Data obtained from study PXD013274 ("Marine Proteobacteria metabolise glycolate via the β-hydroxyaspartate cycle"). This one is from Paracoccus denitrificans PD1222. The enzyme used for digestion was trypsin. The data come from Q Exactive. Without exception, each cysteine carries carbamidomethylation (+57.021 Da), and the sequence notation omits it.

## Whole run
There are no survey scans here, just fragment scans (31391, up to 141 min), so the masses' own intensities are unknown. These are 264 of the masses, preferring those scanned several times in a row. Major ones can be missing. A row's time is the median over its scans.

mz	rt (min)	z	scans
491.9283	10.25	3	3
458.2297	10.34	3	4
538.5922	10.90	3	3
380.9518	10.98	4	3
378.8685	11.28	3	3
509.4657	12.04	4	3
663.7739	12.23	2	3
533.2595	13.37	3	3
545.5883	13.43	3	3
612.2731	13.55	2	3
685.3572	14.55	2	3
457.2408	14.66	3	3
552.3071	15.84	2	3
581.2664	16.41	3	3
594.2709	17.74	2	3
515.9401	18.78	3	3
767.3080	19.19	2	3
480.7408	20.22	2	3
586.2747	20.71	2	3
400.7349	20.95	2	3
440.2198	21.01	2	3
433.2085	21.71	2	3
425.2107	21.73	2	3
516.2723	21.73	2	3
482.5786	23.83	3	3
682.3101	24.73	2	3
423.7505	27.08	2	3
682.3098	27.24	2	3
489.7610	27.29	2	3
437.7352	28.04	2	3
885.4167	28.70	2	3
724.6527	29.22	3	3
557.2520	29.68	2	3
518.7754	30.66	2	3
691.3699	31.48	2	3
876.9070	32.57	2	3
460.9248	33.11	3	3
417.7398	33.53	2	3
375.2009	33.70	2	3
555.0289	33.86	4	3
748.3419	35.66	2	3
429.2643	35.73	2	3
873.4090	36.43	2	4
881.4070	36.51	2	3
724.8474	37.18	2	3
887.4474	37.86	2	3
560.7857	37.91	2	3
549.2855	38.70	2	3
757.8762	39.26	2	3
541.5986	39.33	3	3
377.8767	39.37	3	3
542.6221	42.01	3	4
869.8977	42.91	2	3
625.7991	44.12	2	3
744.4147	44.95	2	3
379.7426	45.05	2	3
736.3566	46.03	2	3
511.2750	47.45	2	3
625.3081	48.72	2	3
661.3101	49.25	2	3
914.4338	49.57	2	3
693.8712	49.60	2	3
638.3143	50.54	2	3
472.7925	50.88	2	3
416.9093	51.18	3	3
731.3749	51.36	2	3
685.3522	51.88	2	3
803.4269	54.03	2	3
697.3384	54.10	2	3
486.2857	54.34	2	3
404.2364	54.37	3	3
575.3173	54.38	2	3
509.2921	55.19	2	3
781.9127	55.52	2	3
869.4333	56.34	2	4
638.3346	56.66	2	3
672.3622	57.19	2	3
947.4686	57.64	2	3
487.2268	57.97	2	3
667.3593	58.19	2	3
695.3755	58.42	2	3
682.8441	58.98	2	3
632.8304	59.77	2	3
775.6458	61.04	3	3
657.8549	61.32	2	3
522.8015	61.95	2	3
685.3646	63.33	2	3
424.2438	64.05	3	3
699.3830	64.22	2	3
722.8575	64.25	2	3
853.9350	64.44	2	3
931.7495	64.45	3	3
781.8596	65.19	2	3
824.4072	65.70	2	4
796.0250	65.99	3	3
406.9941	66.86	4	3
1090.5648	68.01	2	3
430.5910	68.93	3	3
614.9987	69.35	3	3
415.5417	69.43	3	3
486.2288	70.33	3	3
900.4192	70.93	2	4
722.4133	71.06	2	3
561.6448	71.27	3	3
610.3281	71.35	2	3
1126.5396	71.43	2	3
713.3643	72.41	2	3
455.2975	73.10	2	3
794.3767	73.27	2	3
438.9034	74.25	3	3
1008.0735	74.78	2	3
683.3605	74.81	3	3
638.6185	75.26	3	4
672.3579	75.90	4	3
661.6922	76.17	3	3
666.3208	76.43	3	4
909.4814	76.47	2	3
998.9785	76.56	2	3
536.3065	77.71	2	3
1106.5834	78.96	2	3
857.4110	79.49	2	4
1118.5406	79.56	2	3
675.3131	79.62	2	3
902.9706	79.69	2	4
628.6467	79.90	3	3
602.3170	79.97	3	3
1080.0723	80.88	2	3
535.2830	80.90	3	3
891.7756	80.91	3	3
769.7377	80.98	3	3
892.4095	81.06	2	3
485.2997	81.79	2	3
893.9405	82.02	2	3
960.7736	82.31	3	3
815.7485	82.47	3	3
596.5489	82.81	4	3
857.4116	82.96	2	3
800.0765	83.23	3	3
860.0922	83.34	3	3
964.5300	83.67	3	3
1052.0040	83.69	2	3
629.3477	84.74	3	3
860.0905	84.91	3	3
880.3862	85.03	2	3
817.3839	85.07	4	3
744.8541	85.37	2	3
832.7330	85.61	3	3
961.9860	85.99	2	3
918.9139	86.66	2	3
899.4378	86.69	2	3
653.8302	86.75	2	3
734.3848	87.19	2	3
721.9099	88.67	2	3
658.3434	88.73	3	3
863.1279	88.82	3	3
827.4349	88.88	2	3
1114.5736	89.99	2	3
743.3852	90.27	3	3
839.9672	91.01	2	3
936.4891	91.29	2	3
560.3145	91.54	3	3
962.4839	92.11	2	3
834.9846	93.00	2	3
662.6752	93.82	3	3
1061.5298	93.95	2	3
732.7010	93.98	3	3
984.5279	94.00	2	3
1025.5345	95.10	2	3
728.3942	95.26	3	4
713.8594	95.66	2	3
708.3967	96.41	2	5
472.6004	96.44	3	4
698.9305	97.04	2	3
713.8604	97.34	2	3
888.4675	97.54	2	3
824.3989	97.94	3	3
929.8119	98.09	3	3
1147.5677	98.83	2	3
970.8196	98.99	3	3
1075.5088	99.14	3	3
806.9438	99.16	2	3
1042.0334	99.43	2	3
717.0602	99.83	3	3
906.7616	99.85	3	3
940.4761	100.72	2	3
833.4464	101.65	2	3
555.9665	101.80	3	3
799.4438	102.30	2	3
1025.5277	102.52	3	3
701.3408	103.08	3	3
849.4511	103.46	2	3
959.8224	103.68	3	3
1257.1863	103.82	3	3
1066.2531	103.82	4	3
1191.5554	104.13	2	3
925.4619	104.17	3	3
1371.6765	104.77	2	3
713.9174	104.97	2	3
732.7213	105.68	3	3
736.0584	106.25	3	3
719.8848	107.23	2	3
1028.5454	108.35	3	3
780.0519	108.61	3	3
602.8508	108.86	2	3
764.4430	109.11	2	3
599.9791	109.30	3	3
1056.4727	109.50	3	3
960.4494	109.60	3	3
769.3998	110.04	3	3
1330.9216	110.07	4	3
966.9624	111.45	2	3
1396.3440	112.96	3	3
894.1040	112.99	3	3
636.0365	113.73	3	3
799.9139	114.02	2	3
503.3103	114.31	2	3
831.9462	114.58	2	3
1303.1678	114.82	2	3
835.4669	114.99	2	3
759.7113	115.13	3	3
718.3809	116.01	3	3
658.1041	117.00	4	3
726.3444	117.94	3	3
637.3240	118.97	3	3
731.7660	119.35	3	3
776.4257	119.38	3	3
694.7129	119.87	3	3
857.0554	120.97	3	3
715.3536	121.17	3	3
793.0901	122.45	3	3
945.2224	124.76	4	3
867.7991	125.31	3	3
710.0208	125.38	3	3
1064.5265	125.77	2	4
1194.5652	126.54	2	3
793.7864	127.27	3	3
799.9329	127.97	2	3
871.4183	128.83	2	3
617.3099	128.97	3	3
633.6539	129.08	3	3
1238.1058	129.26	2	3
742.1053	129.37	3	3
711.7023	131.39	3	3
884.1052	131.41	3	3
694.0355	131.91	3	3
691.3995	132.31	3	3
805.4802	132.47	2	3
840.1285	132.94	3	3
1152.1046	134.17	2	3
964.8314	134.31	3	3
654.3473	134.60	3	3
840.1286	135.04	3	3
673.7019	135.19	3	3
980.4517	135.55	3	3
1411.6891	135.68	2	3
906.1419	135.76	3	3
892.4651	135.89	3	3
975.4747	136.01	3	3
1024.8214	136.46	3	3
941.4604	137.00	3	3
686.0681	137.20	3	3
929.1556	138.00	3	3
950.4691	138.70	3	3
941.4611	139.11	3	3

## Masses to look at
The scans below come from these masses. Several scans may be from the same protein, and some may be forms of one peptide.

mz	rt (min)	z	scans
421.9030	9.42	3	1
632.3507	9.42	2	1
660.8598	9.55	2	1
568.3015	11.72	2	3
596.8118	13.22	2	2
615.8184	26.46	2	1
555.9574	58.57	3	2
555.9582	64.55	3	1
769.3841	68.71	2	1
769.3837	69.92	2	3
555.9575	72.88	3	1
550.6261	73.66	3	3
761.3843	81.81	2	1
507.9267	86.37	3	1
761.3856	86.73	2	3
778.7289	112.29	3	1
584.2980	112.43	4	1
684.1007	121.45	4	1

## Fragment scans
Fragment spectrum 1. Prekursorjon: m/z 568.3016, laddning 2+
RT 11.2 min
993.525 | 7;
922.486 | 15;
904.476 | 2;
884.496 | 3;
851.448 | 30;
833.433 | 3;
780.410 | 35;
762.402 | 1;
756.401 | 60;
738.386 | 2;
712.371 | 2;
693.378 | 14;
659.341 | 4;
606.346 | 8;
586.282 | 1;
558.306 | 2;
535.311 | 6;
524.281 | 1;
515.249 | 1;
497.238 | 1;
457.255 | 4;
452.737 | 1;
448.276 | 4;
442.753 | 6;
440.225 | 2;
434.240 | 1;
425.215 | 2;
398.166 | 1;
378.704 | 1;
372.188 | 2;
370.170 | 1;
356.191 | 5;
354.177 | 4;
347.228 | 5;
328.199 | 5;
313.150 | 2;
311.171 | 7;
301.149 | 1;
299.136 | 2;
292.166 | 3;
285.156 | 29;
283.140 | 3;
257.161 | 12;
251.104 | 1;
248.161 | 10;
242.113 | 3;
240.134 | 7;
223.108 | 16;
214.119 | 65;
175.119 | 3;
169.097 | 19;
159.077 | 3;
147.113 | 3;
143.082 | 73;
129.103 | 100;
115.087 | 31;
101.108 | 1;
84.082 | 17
Sequence: AAAAASSASTVTK
Estimated confidence: high
Source protein: Phasin (Pden_0959, A1B0M6)
Fragment annotation: imm. K-NH3 (84.082) | imm. K (101.108) | a2 (115.087) | y1-H2O (129.103) | b2 (143.082) | y1 (147.113) | AS internal (159.077) | b3 (214.119) | y2 (248.161) | a4 (257.161) | b4 (285.156) | AAAS internal (301.149) | a5 (328.199) | y3 (347.228) | b5 (356.191) | b6-H2O (425.215) | y4 (448.276) | y10-H2O++ (452.737) | y5 (535.311) | y6 (606.346) | y7 (693.378) | y8-H2O (762.402) | y8 (780.410) | y9-H2O (833.433) | y9 (851.448) | y10-H2O (904.476) | y10 (922.486) | y11 (993.525)

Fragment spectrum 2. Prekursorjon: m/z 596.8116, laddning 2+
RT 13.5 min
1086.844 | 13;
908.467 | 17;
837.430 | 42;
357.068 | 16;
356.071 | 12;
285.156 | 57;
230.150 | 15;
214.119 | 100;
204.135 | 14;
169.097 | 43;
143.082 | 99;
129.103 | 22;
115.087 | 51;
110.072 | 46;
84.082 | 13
Compared with scan 1, this peptide measures about 57.02 Da heavier. Recurring here: that scan's b2, b3 and b4. Shifted by that mass: scan 1's y1 to 204.135 (y2 here), y8 to 837.430 (y9 here), y9 to 908.467 (y10 here).
Sequence: AAAAASSASTVTKG
Estimated confidence: fairly high
Source protein: Phasin (Pden_0959, A1B0M6)
Fragment annotation: imm. K-NH3 (84.082) | a2 (115.087) | b2 (143.082) | y2 (204.135) | b3 (214.119) | TK internal (230.150) | b4 (285.156) | y9 (837.430) | y10 (908.467)

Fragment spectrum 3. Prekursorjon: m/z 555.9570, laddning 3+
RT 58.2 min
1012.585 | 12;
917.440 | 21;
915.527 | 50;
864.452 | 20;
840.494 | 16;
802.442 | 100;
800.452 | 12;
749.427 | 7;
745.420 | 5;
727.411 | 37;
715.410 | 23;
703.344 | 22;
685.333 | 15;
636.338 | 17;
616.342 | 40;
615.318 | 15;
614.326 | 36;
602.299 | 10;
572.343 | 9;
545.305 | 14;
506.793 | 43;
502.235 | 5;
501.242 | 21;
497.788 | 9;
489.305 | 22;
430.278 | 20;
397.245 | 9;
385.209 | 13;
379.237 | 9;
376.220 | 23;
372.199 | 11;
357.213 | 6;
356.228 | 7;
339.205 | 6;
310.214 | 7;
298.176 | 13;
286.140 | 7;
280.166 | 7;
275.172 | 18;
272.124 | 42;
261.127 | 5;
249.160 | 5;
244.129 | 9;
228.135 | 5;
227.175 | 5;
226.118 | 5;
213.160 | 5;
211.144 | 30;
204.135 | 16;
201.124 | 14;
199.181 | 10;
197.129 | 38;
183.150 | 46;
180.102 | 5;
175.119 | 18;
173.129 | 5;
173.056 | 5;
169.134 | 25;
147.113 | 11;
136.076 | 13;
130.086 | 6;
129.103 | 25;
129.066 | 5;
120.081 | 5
Sequence: KVQMDTVDLM[Oxidation]LTAGK
Estimated confidence: high
Source protein: Phasin (Pden_0959, A1B0M6)
Fragment annotation: y1-H2O (129.103) | y1-NH3 (130.086) | y1 (147.113) | y4-NH3++ (180.102) | y2 (204.135) | b2-NH3 (211.144) | y3 (275.172) | b3-NH3 (339.205) | b3 (356.228) | y4 (376.220) | y5 (489.305) | y6-CH4SO (572.343) | b5 (602.299) | y6 (636.338) | b6-H2O (685.333) | b6 (703.344) | y7 (749.427) | y8-CH4SO (800.452) | y8 (864.452) | b8 (917.440)
Probably co-isolated: VPLSVADAAIR, 2+, precursor 556.33. Ions: y1 (175.119) | b2 (197.129) | b3 (310.214) | b4 (397.245) | y4 (430.278) | y5 (545.305) | y6 (616.342) | y7 (715.410) | y8 (802.442) | y9 (915.527) | y10 (1012.585)

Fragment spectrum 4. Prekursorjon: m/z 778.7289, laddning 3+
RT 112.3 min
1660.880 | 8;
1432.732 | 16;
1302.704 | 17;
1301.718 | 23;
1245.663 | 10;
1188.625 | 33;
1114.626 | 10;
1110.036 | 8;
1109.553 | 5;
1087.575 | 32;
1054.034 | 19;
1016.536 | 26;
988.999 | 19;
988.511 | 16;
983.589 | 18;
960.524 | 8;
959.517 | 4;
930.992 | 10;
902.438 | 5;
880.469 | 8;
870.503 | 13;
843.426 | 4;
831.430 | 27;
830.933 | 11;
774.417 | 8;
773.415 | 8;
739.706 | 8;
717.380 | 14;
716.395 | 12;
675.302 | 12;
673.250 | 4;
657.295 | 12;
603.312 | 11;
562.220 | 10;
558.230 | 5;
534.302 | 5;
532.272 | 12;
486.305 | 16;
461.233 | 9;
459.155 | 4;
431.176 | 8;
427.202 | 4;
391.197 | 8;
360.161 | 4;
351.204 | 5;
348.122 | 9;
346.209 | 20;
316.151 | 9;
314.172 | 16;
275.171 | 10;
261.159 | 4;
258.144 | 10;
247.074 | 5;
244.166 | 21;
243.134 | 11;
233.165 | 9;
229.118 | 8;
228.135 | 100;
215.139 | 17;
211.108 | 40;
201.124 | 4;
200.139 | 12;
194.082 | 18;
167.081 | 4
Sequence: VQMDTVDLMLTAGKDLAADAQK
Estimated confidence: high
Source protein: Phasin (Pden_0959, A1B0M6)
Fragment annotation: a2 (200.139) | TV internal (201.124) | b2-NH3 (211.108) | LT internal (215.139) | b2 (228.135) | DL internal (229.118) | MD internal (247.074) | y2-NH3 (258.144) | y2 (275.171) | DTV internal (316.151) | y3 (346.209) | MDT internal (348.122) | DLM internal (360.161) | DTVD internal (431.176) | y4 (461.233) | y5 (532.272) | b5-NH3 (558.230) | y6 (603.312) | b6-NH3 (657.295) | y7 (716.395) | y15++ (773.415) | y16++ (830.933) | y8 (831.430) | y17++ (880.469) | b8 (902.438) | y18++ (930.992) | y9 (959.517) | y19++ (988.511) | y10 (1016.536) | y20++ (1054.034) | y11 (1087.575) | y21-NH3++ (1109.553) | y12 (1188.625) | y13 (1301.718) | y14 (1432.732) | y16 (1660.880)

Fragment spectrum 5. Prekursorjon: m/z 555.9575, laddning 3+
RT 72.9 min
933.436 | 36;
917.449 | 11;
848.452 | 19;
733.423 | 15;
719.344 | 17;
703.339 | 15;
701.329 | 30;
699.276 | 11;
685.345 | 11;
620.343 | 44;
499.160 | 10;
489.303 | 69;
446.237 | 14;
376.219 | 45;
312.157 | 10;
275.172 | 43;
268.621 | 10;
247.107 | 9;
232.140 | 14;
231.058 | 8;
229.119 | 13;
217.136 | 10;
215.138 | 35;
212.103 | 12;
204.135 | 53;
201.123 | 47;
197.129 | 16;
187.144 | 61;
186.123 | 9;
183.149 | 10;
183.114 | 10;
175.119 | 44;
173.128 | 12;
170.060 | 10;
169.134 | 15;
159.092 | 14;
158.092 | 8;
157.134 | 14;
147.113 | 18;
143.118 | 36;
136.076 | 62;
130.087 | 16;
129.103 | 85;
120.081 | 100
Same precursor as scan 3, but 15 min later. A modification may sit on another residue here, which would move the fragments between the two sites. Recurring here: that scan's y1, y2, y3, y4 and y5.
Sequence: KVQM[Oxidation]DTVDLMLTAGK
Estimated confidence: high
Source protein: Phasin (Pden_0959, A1B0M6)
Fragment annotation: y1-H2O (129.103) | y1-NH3 (130.087) | y1 (147.113) | y2-H2O (186.123) | y2 (204.135) | y3 (275.172) | y4 (376.219) | y5 (489.303) | y6 (620.343) | b6-H2O (701.329) | b6 (719.344) | y7 (733.423) | y8 (848.452) | b8 (933.436)

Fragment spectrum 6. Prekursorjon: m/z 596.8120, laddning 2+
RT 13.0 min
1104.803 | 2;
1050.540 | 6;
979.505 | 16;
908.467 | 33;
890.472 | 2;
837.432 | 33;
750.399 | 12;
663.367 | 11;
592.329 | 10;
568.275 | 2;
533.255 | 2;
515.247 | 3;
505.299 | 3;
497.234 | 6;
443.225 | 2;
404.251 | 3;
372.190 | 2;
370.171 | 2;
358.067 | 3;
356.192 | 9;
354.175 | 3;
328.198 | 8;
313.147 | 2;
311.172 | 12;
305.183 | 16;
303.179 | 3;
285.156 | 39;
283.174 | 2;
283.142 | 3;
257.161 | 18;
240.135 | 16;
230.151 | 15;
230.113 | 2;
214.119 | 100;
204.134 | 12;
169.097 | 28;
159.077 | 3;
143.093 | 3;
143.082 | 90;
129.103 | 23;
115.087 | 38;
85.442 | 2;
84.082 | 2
Same precursor as scan 2. Recurring here: that scan's b2, b3, b4, y2, y9 and y10.
Sequence: AAAAASSASTVTKG
Estimated confidence: high
Source protein: Phasin (Pden_0959, A1B0M6)
Fragment annotation: imm. K-NH3 (84.082) | a2 (115.087) | b2 (143.082) | AS internal (159.077) | y2 (204.134) | b3 (214.119) | AAS internal (230.113) | TK internal (230.151) | a4 (257.161) | b4 (285.156) | y3 (305.183) | a5 (328.198) | b5 (356.192) | y4 (404.251) | b6 (443.225) | y5 (505.299) | y6 (592.329) | y7 (663.367) | y8 (750.399) | y9 (837.432) | y10 (908.467) | y11 (979.505) | y12 (1050.540)

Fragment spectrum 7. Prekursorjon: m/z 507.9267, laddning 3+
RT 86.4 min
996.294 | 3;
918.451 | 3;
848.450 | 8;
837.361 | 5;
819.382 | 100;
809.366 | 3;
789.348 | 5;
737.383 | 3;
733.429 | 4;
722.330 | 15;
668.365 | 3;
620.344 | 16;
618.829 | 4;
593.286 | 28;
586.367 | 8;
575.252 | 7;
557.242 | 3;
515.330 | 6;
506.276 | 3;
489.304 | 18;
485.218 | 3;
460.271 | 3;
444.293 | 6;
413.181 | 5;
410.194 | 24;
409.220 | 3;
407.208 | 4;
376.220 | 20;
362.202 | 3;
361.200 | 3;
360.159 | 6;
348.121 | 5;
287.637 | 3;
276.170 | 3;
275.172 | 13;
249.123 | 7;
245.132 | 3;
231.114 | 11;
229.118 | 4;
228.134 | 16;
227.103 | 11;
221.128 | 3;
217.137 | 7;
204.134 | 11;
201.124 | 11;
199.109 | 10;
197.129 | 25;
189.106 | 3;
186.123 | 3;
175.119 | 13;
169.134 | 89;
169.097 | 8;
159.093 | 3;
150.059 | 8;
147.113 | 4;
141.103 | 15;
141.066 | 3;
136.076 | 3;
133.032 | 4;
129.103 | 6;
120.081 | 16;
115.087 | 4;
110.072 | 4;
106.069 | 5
Compared with scan 4, this peptide measures about 812.41 Da lighter. Recurring here: scan 4's b2. Moved by the same mass: that scan's y9 to 147.113 (y1 here), y10 to 204.134 (y2 here), y11 to 275.172 (y3 here), y12 to 376.220 (y4 here), y13 to 489.304 (y5 here).
Sequence: VQMDTVDLMLTAGK
Estimated confidence: high
Source protein: Phasin (Pden_0959, A1B0M6)
Fragment annotation: y1-H2O (129.103) | y1 (147.113) | y2-H2O (186.123) | y2 (204.134) | b2 (228.134) | y3 (275.172) | y4 (376.220) | y5 (489.304) | b5-H2O (557.242) | b5 (575.252) | y6 (620.344) | y7 (733.429) | b7 (789.348) | y8 (848.450)

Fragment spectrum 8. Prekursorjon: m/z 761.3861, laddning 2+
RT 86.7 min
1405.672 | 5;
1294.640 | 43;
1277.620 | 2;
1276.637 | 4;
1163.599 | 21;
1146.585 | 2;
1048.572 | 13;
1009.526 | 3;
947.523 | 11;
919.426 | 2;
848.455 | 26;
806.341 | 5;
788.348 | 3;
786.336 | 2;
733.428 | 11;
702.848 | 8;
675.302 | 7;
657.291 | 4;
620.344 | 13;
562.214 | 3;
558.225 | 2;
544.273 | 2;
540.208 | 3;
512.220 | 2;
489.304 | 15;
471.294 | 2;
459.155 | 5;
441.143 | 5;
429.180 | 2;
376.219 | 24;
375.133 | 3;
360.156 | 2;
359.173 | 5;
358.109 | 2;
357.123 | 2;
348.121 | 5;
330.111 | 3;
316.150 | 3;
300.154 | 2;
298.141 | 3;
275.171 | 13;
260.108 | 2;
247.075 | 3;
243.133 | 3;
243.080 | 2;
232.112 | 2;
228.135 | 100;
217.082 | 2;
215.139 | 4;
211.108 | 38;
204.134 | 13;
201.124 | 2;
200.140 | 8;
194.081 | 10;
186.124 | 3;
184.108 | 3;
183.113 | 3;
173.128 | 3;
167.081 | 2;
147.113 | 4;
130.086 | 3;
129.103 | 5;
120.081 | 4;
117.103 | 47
The same neutral mass as scan 7, in a different charge state and at about the same time. Recurring here: that scan's y1, y2, y3, y4, y5, y6, y7 and y8.
Sequence: VQMDTVDLMLTAGK
Estimated confidence: high
Source protein: Phasin (Pden_0959, A1B0M6)
Fragment annotation: y1-H2O (129.103) | y1-NH3 (130.086) | y1 (147.113) | TV-CO internal (173.128) | TV-H2O internal (183.113) | y2-H2O (186.124) | a2 (200.140) | TV internal (201.124) | y2 (204.134) | b2-NH3 (211.108) | LT internal (215.139) | DT internal (217.082) | b2 (228.135) | QM-CO internal (232.112) | MD internal (247.075) | QM internal (260.108) | y3 (275.171) | DTV-H2O internal (298.141) | DTV internal (316.150) | MDT-H2O internal (330.111) | MDT internal (348.121) | b3 (359.173) | DLM internal (360.156) | QMD internal (375.133) | y4 (376.219) | y5-H2O (471.294) | y5 (489.304) | b5-NH3 (558.225) | y6 (620.344) | b6-NH3 (657.291) | y13-H2O++ (702.848) | y7 (733.428) | y8 (848.455) | y9 (947.523) | y10 (1048.572) | y11 (1163.599) | y12-H2O (1276.637) | y12-NH3 (1277.620) | y12 (1294.640) | y13-NH3 (1405.672)

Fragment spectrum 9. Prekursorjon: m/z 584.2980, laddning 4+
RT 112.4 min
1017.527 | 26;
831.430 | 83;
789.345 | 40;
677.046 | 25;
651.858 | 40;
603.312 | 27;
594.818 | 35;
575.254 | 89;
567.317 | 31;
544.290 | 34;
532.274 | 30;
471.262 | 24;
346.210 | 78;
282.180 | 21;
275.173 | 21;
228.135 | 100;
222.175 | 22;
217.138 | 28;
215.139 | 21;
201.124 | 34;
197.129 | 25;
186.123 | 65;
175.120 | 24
The same neutral mass as scan 4, at another charge and at about the same time. The peaks in common include scan 4's b2, y2, y3, y5, y6 and y8.
Sequence: VQMDTVDLMLTAGKDLAADAQK
Estimated confidence: fairly high
Source protein: Phasin (Pden_0959, A1B0M6)
Fragment annotation: GK internal (186.123) | LT-H2O internal (197.129) | TV internal (201.124) | LT internal (215.139) | b2 (228.135) | y2 (275.173) | y3 (346.210) | y9-H2O++ (471.262) | y5 (532.274) | y11++ (544.290) | b5 (575.254) | y12++ (594.818) | y6 (603.312) | b7 (789.345) | y8 (831.430)

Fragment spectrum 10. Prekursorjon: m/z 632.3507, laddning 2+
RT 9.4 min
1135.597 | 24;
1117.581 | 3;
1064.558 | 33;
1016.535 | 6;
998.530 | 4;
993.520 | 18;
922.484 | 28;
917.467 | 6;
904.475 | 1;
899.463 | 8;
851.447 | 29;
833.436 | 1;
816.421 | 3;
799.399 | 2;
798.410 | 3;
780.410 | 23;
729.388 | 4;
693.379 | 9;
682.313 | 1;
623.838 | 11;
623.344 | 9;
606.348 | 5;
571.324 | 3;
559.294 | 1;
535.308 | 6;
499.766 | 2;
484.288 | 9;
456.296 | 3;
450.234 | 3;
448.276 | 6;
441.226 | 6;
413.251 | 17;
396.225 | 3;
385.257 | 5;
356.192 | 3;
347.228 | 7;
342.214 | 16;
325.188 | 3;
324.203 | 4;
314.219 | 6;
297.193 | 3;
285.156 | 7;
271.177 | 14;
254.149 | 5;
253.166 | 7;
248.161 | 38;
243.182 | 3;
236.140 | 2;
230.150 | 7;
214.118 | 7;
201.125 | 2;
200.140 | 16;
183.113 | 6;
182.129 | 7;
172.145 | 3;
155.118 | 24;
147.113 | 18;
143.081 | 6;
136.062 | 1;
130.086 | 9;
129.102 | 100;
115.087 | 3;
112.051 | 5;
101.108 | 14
Against scan 1, this peptide measures about 128.10 Da heavier. Recurring here: that scan's y4, y5, y6, y7, y8, y9, y10 and y11. Shifted by that mass: that scan's b2 to 271.177 (b3 here), b3 to 342.214 (b4 here), b4 to 413.251 (b5 here), b5 to 484.288 (b6 here).
Sequence: KAAAAASSASTVTK
Estimated confidence: high
Source protein: Phasin (Pden_0959, A1B0M6)
Fragment annotation: a1 (101.108) | AA-CO internal (115.087) | y1-H2O (129.102) | y1-NH3 (130.086) | AA internal (143.081) | y1 (147.113) | a2 (172.145) | b2-H2O (182.129) | b2-NH3 (183.113) | b2 (200.140) | TV internal (201.125) | AAA internal (214.118) | y2-H2O (230.150) | a3 (243.182) | y2 (248.161) | b3-H2O (253.166) | b3-NH3 (254.149) | b3 (271.177) | AAAA internal (285.156) | a4 (314.219) | b4-H2O (324.203) | b4-NH3 (325.188) | b4 (342.214) | y3 (347.228) | b9-H2O++ (356.192) | a5 (385.257) | b5-NH3 (396.225) | b5 (413.251) | y4 (448.276) | b11-H2O++ (450.234) | a6 (456.296) | b6 (484.288) | b12-H2O++ (499.766) | y5 (535.308) | b13++ (559.294) | b7 (571.324) | y6 (606.348) | precursor-H2O++ (623.344) | precursor-NH3++ (623.838) | y7 (693.379) | b9 (729.388) | y8 (780.410) | b10-H2O (798.410) | b10-NH3 (799.399) | b10 (816.421) | y9-H2O (833.436) | y9 (851.447) | b11-H2O (899.463) | y10-H2O (904.475) | b11 (917.467) | y10 (922.484) | y11 (993.520) | b12-H2O (998.530) | b12 (1016.535) | y12 (1064.558) | b13 (1117.581) | y13 (1135.597)

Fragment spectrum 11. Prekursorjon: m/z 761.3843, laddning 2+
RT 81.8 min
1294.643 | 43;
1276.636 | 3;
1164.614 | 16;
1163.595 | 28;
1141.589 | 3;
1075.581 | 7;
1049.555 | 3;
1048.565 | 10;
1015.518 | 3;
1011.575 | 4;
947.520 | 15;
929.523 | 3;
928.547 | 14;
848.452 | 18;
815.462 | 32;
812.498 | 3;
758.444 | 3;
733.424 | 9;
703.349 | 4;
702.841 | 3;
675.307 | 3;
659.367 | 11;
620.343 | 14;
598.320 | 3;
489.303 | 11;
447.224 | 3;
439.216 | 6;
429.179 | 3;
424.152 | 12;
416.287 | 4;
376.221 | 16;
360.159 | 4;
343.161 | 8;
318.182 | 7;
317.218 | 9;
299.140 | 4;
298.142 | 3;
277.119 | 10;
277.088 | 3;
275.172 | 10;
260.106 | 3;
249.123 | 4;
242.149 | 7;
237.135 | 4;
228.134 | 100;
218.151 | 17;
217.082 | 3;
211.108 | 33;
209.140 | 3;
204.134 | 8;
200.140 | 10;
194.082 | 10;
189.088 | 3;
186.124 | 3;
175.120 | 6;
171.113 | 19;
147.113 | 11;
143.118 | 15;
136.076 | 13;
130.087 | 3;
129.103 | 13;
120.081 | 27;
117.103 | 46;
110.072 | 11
The same precursor as scan 8, but 5 min earlier. Shared peaks include scan 8's y5, y6, y7, y8, y9, y10, y11 and y12.
Sequence: VQMDTVDLMLTAGK
Estimated confidence: high
Source protein: Phasin (Pden_0959, A1B0M6)
Fragment annotation: y1-H2O (129.103) | y1-NH3 (130.087) | y1 (147.113) | y2-H2O (186.124) | DT-CO internal (189.088) | a2 (200.140) | y2 (204.134) | b2-NH3 (211.108) | DT internal (217.082) | b2 (228.134) | QM internal (260.106) | y3 (275.172) | DLM internal (360.159) | y4 (376.221) | y5 (489.303) | y6 (620.343) | y13-H2O++ (702.841) | y13-NH3++ (703.349) | y7 (733.424) | y8 (848.452) | y9-H2O (929.523) | y9 (947.520) | y10 (1048.565) | y11 (1163.595) | y12-H2O (1276.636) | y12 (1294.643)
Probably co-isolated: AVFEM[Oxidation]LGVQDVVAK, 2+, precursor 761.41. Ions: b2 (171.113) | y2 (218.151) | y3 (317.218) | b3 (318.182) | y4 (416.287) | b4 (447.224) | y7 (758.444) | y8 (815.462) | y9 (928.547) | y10 (1075.581)

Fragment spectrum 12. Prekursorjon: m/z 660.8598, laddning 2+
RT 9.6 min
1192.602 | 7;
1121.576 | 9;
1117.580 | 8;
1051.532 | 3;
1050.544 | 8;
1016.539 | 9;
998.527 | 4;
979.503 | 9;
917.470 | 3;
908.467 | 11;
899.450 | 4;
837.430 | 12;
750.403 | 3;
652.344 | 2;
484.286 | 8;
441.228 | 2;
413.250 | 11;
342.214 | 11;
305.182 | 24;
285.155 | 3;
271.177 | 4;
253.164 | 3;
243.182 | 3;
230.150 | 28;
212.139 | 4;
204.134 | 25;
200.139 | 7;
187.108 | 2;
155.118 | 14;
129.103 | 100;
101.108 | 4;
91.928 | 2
Against scan 10, the neutral mass is about 57.02 Da heavier. Recurring here: scan 10's b2, b3, b4, b5, b6, b11, b12 and b13. Shifted by that mass: scan 10's y1 to 204.134 (y2 here), y2 to 305.182 (y3 here), y7 to 750.403 (y8 here), y8 to 837.430 (y9 here), y9 to 908.467 (y10 here).
Sequence: KAAAAASSASTVTKG
Estimated confidence: high
Source protein: Phasin (Pden_0959, A1B0M6)
Fragment annotation: a1 (101.108) | y2-NH3 (187.108) | b2 (200.139) | y2 (204.134) | TK-H2O internal (212.139) | TK internal (230.150) | a3 (243.182) | b3-H2O (253.164) | b3 (271.177) | AAAA internal (285.155) | y3 (305.182) | b4 (342.214) | b5 (413.250) | b6 (484.286) | precursor-NH3++ (652.344) | y8 (750.403) | y9 (837.430) | b11-H2O (899.450) | y10 (908.467) | b11 (917.470) | y11 (979.503) | b12-H2O (998.527) | b12 (1016.539) | y12 (1050.544) | b13 (1117.580) | y13 (1121.576) | y14 (1192.602)

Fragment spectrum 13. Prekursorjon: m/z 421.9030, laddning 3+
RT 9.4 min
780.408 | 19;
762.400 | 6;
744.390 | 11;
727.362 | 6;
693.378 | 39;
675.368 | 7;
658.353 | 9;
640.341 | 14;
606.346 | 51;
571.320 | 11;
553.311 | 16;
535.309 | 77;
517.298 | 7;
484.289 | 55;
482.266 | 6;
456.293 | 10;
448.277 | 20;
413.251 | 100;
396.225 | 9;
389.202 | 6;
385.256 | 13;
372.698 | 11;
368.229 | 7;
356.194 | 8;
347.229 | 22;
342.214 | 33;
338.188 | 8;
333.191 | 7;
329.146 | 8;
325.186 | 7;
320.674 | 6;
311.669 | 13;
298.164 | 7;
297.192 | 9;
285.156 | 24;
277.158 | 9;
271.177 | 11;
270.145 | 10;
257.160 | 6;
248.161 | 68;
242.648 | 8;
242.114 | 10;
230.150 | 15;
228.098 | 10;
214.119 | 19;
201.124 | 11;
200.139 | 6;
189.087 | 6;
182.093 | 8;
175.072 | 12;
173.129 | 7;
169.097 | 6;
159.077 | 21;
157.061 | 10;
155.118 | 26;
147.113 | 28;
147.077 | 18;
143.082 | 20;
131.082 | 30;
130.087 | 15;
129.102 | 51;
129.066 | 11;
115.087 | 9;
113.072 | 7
The same neutral mass as scan 10, in a different charge state and at about the same time. The peaks in common include scan 10's y1, y2, y3, y4, y5, y6, y7 and y8.
Sequence: KAAAAASSASTVTK
Estimated confidence: high
Source protein: Phasin (Pden_0959, A1B0M6)
Fragment annotation: AA-CO internal (115.087) | y1-H2O (129.102) | y1-NH3 (130.087) | AS-CO internal (131.082) | AA internal (143.082) | SS-CO internal (147.077) | y1 (147.113) | SS-H2O internal (157.061) | AS internal (159.077) | TV-CO internal (173.129) | SS internal (175.072) | ST internal (189.087) | b2 (200.139) | TV internal (201.124) | AAA internal (214.119) | y2-H2O (230.150) | b6++ (242.648) | y2 (248.161) | b3 (271.177) | b7-H2O++ (277.158) | AAAA internal (285.156) | b8-H2O++ (320.674) | b4-NH3 (325.186) | y7-H2O++ (338.188) | b4 (342.214) | y3 (347.229) | b9-H2O++ (356.194) | a5 (385.256) | STVT internal (389.202) | b5-NH3 (396.225) | b5 (413.251) | y4 (448.277) | a6 (456.293) | b6 (484.289) | y5-H2O (517.298) | y5 (535.309) | b7-H2O (553.311) | b7 (571.320) | y6 (606.346) | b8-H2O (640.341) | b8 (658.353) | y7-H2O (675.368) | y7 (693.378) | y8-H2O (762.400) | y8 (780.408)

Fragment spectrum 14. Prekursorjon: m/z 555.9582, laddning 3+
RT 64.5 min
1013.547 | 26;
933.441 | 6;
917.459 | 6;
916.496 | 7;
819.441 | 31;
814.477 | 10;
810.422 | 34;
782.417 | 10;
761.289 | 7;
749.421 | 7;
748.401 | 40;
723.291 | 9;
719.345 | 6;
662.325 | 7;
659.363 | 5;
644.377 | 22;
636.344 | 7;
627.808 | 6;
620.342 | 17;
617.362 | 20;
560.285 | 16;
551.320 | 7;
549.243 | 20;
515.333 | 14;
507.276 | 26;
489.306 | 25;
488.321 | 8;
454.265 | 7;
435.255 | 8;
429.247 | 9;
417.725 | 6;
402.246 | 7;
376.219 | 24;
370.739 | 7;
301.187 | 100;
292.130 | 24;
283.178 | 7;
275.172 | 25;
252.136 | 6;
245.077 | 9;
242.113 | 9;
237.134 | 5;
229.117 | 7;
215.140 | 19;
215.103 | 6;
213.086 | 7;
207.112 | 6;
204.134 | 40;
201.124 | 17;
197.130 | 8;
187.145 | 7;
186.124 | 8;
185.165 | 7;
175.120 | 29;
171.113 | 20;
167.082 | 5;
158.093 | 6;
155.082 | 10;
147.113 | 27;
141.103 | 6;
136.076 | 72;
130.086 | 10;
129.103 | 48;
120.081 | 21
Same precursor as scan 5, but 8 min earlier. The peaks in common include that scan's b6, b8, y1, y2, y3, y4, y5 and y6.
Sequence: KVQM[Oxidation]DTVDLMLTAGK
Estimated confidence: high
Source protein: Phasin (Pden_0959, A1B0M6)
Fragment annotation: y1-H2O (129.103) | y1-NH3 (130.086) | y1 (147.113) | y2-H2O (186.124) | y2 (204.134) | b4++ (252.136) | y3 (275.172) | y4 (376.219) | y5 (489.306) | y6 (620.342) | b6 (719.345) | b8 (933.441)
Probably co-isolated: AGYAMESLIR, 2+, precursor 555.78. Ions: y1 (175.120) | b3 (292.130) | y4 (488.321) | y5 (617.362) | y6 (748.401) | y7 (819.441)

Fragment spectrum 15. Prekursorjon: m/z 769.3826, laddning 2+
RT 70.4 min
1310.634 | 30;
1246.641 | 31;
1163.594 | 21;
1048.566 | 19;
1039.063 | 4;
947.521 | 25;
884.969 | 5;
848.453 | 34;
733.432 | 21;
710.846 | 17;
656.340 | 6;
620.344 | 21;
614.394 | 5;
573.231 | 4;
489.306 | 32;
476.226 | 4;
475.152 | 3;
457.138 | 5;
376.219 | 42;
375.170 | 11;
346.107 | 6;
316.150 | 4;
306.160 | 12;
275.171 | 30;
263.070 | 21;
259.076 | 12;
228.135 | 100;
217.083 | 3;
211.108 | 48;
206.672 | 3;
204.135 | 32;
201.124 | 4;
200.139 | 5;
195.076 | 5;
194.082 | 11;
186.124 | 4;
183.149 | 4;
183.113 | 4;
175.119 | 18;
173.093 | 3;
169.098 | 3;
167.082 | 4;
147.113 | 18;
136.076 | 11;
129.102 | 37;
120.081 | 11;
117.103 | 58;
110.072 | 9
Relative to scan 7, the neutral mass is about 15.99 Da heavier. The peaks in common include that scan's y1, y2, y3, y4, y5, y6, y7 and y8.
Sequence: VQM[Oxidation]DTVDLMLTAGK
Estimated confidence: high
Source protein: Phasin (Pden_0959, A1B0M6)
Fragment annotation: y1-H2O (129.102) | y1 (147.113) | TA internal (173.093) | TV-H2O internal (183.113) | y2-H2O (186.124) | a2 (200.139) | TV internal (201.124) | y2 (204.135) | b2-NH3 (211.108) | DT internal (217.083) | b2 (228.135) | M[Oxidation]D internal (263.070) | y3 (275.171) | DTV internal (316.150) | b3 (375.170) | y4 (376.219) | y5 (489.306) | b5-H2O (573.231) | y6 (620.344) | y13-H2O++ (710.846) | y7 (733.432) | y8 (848.453) | y9 (947.521) | y10 (1048.566) | y11 (1163.594) | y12-CH4SO (1246.641) | y12 (1310.634)

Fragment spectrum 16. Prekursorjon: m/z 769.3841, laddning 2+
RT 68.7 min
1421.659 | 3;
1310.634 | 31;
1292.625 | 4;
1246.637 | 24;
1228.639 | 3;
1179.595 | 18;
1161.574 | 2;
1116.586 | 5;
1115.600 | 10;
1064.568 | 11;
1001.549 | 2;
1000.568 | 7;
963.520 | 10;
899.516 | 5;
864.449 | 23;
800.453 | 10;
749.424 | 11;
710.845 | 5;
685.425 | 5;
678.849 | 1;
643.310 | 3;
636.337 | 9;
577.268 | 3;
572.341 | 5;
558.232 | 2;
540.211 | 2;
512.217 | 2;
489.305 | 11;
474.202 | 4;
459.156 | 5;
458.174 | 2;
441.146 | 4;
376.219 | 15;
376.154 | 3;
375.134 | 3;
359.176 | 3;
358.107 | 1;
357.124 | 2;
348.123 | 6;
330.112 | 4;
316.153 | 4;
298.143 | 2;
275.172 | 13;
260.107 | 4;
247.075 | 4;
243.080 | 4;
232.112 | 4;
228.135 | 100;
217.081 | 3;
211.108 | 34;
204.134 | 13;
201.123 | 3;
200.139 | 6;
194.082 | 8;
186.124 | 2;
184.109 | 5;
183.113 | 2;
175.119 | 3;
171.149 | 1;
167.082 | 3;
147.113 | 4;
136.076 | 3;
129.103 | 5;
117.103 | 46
Same precursor as scan 15, but 2 min earlier. A modification may sit on another residue here, which would move the fragments between the two sites. The peaks in common include scan 15's b2, y1, y2, y3, y4, y5 and y12.
Sequence: VQMDTVDLM[Oxidation]LTAGK
Estimated confidence: high
Source protein: Phasin (Pden_0959, A1B0M6)
Fragment annotation: y1-H2O (129.103) | y1 (147.113) | TV-H2O internal (183.113) | y2-H2O (186.124) | a2 (200.139) | TV internal (201.123) | y2 (204.134) | b2-NH3 (211.108) | DT internal (217.081) | b2 (228.135) | QM-CO internal (232.112) | MD internal (247.075) | QM internal (260.107) | y3 (275.172) | DTV-H2O internal (298.143) | DTV internal (316.153) | MDT-H2O internal (330.112) | MDT internal (348.123) | b3 (359.176) | QMD internal (375.134) | DLM[Oxidation] internal (376.154) | y4 (376.219) | b4 (474.202) | y5 (489.305) | y6-CH4SO (572.341) | y6 (636.337) | y7-CH4SO (685.425) | y13-H2O++ (710.845) | y7 (749.424) | y8-CH4SO (800.453) | y8 (864.449) | y9-CH4SO (899.516) | y9 (963.520) | y10-CH4SO (1000.568) | y10 (1064.568) | y11-CH4SO (1115.600) | y11-H2O (1161.574) | y11 (1179.595) | y12-CH4SO (1246.637) | y12-H2O (1292.625) | y12 (1310.634) | y13-NH3 (1421.659)

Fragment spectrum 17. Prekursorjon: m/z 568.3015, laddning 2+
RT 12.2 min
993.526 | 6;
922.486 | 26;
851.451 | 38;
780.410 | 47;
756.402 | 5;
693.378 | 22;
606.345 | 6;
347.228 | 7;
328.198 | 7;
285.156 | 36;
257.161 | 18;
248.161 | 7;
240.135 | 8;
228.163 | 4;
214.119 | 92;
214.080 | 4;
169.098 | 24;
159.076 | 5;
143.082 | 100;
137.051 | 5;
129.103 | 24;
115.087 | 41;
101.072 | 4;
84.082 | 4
Same precursor as scan 1. The peaks in common include scan 1's y2, y3, y6, y7, y8, y9, y10 and y11.
Sequence: AAAAASSASTVTK
Estimated confidence: high
Source protein: Phasin (Pden_0959, A1B0M6)
Fragment annotation: imm. K-NH3 (84.082) | a2 (115.087) | y1-H2O (129.103) | b2 (143.082) | AS internal (159.076) | b3 (214.119) | y2 (248.161) | a4 (257.161) | b4 (285.156) | y3 (347.228) | y6 (606.345) | y7 (693.378) | y8 (780.410) | y9 (851.451) | y10 (922.486) | y11 (993.526)

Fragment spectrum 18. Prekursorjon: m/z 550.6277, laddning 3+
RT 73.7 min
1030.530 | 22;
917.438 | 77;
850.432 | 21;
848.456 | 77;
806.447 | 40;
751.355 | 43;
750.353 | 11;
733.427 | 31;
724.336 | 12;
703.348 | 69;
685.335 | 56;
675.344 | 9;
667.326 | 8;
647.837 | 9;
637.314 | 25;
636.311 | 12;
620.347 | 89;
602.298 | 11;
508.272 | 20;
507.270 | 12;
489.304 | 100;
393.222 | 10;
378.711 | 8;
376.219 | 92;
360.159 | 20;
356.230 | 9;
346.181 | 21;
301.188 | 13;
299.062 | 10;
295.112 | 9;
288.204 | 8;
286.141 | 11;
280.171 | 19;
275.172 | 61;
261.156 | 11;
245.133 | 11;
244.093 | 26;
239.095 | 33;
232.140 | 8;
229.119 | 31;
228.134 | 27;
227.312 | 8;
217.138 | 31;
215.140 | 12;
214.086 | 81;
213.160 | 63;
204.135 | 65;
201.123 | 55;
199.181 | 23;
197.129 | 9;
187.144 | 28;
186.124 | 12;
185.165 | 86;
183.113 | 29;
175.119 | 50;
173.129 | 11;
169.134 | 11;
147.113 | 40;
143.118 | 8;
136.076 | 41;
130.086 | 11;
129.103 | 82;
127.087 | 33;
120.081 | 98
Relative to scan 3, this peptide measures about 15.99 Da lighter. The peaks in common include that scan's b5, b6, b8, y1, y2, y3, y4 and y5. Moved by the same mass: that scan's y6 to 620.347, y7 to 733.427, y8 to 848.456.
Sequence: KVQMDTVDLMLTAGK
Estimated confidence: high
Source protein: Phasin (Pden_0959, A1B0M6)
Fragment annotation: y1-H2O (129.103) | y1-NH3 (130.086) | y1 (147.113) | y2-H2O (186.124) | y2 (204.135) | y3 (275.172) | MLT internal (346.181) | b3 (356.230) | DLM internal (360.159) | y4 (376.219) | y5 (489.304) | b5 (602.298) | y6 (620.347) | b6-H2O (685.335) | b6 (703.348) | y7 (733.427) | y8 (848.456) | b8 (917.438) | b9 (1030.530)
Probably co-isolated: VLVIDGAEVNENFAR, 3+, precursor 549.29. Ions: y1 (175.119) | b2 (213.160) | y3 (393.222) | y4 (507.270) | y5 (636.311) | y6 (750.353)

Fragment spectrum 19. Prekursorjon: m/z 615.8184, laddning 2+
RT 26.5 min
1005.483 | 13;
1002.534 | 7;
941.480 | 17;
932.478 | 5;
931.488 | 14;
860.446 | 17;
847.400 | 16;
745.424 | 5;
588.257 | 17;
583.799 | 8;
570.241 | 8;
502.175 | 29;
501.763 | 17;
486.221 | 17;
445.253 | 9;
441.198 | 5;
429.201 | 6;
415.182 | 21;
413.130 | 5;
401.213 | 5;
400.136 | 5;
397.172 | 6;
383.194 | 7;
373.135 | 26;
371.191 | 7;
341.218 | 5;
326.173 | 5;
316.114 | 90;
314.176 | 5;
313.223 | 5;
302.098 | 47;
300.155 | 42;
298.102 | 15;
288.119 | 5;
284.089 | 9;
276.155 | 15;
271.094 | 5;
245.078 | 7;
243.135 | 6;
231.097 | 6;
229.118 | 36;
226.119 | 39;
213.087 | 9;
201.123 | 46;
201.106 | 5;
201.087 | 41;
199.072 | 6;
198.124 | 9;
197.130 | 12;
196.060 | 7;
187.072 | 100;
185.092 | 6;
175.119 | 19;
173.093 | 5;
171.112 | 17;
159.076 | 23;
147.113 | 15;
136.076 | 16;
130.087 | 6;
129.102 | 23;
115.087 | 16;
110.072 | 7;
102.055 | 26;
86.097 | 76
Sequence: DLAADAQKAAEK
Estimated confidence: high
Source protein: Phasin (Pden_0959, A1B0M6)
Fragment annotation: imm. L/I (86.097) | imm. E (102.055) | y1-H2O (129.102) | y1-NH3 (130.087) | y1 (147.113) | a2 (201.123) | b2 (229.118) | y2 (276.155) | b3 (300.155) | b4 (371.191) | b5 (486.221) | y10++ (501.763) | y7 (745.424) | y8 (860.446) | y9 (931.488) | y10 (1002.534)

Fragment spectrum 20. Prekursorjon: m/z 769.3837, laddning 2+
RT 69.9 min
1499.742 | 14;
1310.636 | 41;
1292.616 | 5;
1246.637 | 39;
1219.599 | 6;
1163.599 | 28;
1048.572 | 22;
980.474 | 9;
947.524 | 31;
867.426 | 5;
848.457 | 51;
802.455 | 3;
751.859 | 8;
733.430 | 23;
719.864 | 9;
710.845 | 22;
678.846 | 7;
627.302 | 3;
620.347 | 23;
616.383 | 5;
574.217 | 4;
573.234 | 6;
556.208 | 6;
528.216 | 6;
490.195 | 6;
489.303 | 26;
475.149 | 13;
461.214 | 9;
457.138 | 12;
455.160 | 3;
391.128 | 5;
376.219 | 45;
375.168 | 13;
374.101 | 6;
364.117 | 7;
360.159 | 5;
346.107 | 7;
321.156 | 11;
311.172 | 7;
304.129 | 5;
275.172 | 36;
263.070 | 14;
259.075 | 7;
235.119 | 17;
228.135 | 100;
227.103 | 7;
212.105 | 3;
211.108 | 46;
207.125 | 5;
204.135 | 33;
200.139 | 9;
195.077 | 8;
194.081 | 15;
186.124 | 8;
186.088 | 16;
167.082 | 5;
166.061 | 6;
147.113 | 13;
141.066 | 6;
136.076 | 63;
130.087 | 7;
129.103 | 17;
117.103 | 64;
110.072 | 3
The same precursor as scan 16. A modification may sit on another residue here, which would move the fragments between the two sites. Recurring here: scan 16's b2, y1, y2, y3, y4, y5 and y12.
Sequence: VQM[Oxidation]DTVDLMLTAGK
Estimated confidence: high
Source protein: Phasin (Pden_0959, A1B0M6)
Fragment annotation: y1-H2O (129.103) | y1-NH3 (130.087) | y1 (147.113) | y2-H2O (186.124) | a2 (200.139) | y2 (204.135) | b2-NH3 (211.108) | b2 (228.135) | M[Oxidation]D internal (263.070) | y3 (275.172) | b3-CH4SO (311.172) | M[Oxidation]DT-H2O internal (346.107) | DLM internal (360.159) | M[Oxidation]DT internal (364.117) | b3 (375.168) | y4 (376.219) | QM[Oxidation]D internal (391.128) | y5 (489.303) | b4 (490.195) | b5-H2O (573.234) | b5-NH3 (574.217) | y6 (620.347) | y13-H2O++ (710.845) | y7 (733.430) | y8 (848.457) | y9 (947.524) | y10 (1048.572) | y11 (1163.599) | y12-CH4SO (1246.637) | y12-H2O (1292.616) | y12 (1310.636)

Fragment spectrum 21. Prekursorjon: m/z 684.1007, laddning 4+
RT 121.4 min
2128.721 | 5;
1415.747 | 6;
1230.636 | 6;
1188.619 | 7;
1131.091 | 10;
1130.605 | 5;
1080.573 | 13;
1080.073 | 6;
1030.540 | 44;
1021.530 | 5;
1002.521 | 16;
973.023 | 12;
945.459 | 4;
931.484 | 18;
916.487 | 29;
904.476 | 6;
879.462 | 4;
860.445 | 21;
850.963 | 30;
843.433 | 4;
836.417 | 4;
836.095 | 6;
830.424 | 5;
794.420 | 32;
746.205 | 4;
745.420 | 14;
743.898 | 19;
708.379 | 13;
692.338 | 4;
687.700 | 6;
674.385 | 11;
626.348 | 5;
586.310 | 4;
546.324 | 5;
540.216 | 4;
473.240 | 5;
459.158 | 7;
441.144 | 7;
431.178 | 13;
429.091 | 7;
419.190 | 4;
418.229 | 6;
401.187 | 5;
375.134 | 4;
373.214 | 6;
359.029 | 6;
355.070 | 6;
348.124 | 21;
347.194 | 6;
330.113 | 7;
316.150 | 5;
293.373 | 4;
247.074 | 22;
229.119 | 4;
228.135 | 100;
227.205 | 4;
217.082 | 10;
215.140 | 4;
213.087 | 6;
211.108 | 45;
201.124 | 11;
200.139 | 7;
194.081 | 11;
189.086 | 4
Relative to scan 4, this peptide measures about 399.21 Da heavier. The peaks in common include that scan's b2. Shifted by that mass: that scan's y2 to 674.385 (y6 here), y3 to 745.420 (y7 here), y4 to 860.445 (y8 here), y5 to 931.484 (y9 here), y6 to 1002.521 (y10 here).
Sequence: VQMDTVDLMLTAGKDLAADAQKAAEK
Estimated confidence: high
Source protein: Phasin (Pden_0959, A1B0M6)
Fragment annotation: DT-CO internal (189.086) | a2 (200.139) | TV internal (201.124) | b2-NH3 (211.108) | LT internal (215.140) | DT internal (217.082) | b2 (228.135) | DL internal (229.119) | MD internal (247.074) | DTV internal (316.150) | MDT-H2O internal (330.113) | y3 (347.194) | MDT internal (348.124) | y7++ (373.214) | QMD internal (375.134) | y4 (418.229) | DTVD internal (431.178) | DLML internal (473.240) | y5 (546.324) | y6 (674.385) | y14++ (708.379) | y15++ (743.898) | y7 (745.420) | y16++ (794.420) | y24+++ (836.095) | y17++ (850.963) | y8 (860.445) | y18++ (916.487) | y9 (931.484) | y19++ (973.023) | y10 (1002.521) | y20-H2O++ (1021.530) | y20++ (1030.540) | y21++ (1080.073) | y21++ M+1 (1080.573) | y22++ (1130.605) | y12 (1230.636) | y14 (1415.747)

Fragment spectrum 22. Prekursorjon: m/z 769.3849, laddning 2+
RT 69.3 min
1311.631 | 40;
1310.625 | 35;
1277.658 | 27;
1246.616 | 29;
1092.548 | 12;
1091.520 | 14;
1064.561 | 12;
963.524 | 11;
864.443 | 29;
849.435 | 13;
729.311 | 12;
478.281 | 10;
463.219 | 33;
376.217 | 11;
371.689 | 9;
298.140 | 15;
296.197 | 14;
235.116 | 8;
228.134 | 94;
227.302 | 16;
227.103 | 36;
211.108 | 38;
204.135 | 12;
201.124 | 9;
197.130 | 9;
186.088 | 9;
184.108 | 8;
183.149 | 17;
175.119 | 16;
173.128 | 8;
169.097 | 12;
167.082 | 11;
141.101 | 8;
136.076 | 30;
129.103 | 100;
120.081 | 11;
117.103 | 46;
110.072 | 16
Same precursor as scan 16. Recurring here: scan 16's b2, y2, y4, y8, y9, y10 and y12.
Sequence: VQMDTVDLM[Oxidation]LTAGK
Estimated confidence: fairly high
Source protein: Phasin (Pden_0959, A1B0M6)
Fragment annotation: y1-H2O (129.103) | y2 (204.135) | b2-NH3 (211.108) | b2 (228.134) | y4 (376.217) | y8 (864.443) | y9 (963.524) | y10 (1064.561) | y12 (1310.625) | y12 M+1 (1311.631)

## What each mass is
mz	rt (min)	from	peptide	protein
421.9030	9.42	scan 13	KAAAAASSASTVTK	Phasin (A1B0M6)
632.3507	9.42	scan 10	KAAAAASSASTVTK	Phasin (A1B0M6)
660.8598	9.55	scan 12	KAAAAASSASTVTKG	Phasin (A1B0M6)
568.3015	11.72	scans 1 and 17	AAAAASSASTVTK	Phasin (A1B0M6)
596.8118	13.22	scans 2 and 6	AAAAASSASTVTKG	Phasin (A1B0M6)
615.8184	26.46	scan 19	DLAADAQKAAEK	Phasin (A1B0M6)
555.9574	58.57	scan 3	KVQMDTVDLM[Oxidation]LTAGK	Phasin (A1B0M6)
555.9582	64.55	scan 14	KVQM[Oxidation]DTVDLMLTAGK	Phasin (A1B0M6)
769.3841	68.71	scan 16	VQMDTVDLM[Oxidation]LTAGK	Phasin (A1B0M6)
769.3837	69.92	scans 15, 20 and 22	VQM[Oxidation]DTVDLMLTAGK	Phasin (A1B0M6)
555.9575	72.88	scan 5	KVQM[Oxidation]DTVDLMLTAGK	Phasin (A1B0M6)
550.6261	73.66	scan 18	KVQMDTVDLMLTAGK	Phasin (A1B0M6)
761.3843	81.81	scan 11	VQMDTVDLMLTAGK	Phasin (A1B0M6)
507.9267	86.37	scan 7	VQMDTVDLMLTAGK	Phasin (A1B0M6)
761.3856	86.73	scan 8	VQMDTVDLMLTAGK	Phasin (A1B0M6)
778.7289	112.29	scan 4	VQMDTVDLMLTAGKDLAADAQK	Phasin (A1B0M6)
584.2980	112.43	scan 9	VQMDTVDLMLTAGKDLAADAQK	Phasin (A1B0M6)
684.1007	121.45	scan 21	VQMDTVDLMLTAGKDLAADAQKAAEK	Phasin (A1B0M6)

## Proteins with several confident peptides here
- Scans 1, 2, 3, 4, 5, 6, 7, 8, 9, 10, 11, 12, 13, 14, 15, 16, 17, 18, 19, 20, 21 and 22: 9 peptides of Phasin (Pden_0959, A1B0M6). These scans cover residues 106-132 and 143-157 of its 157 residues.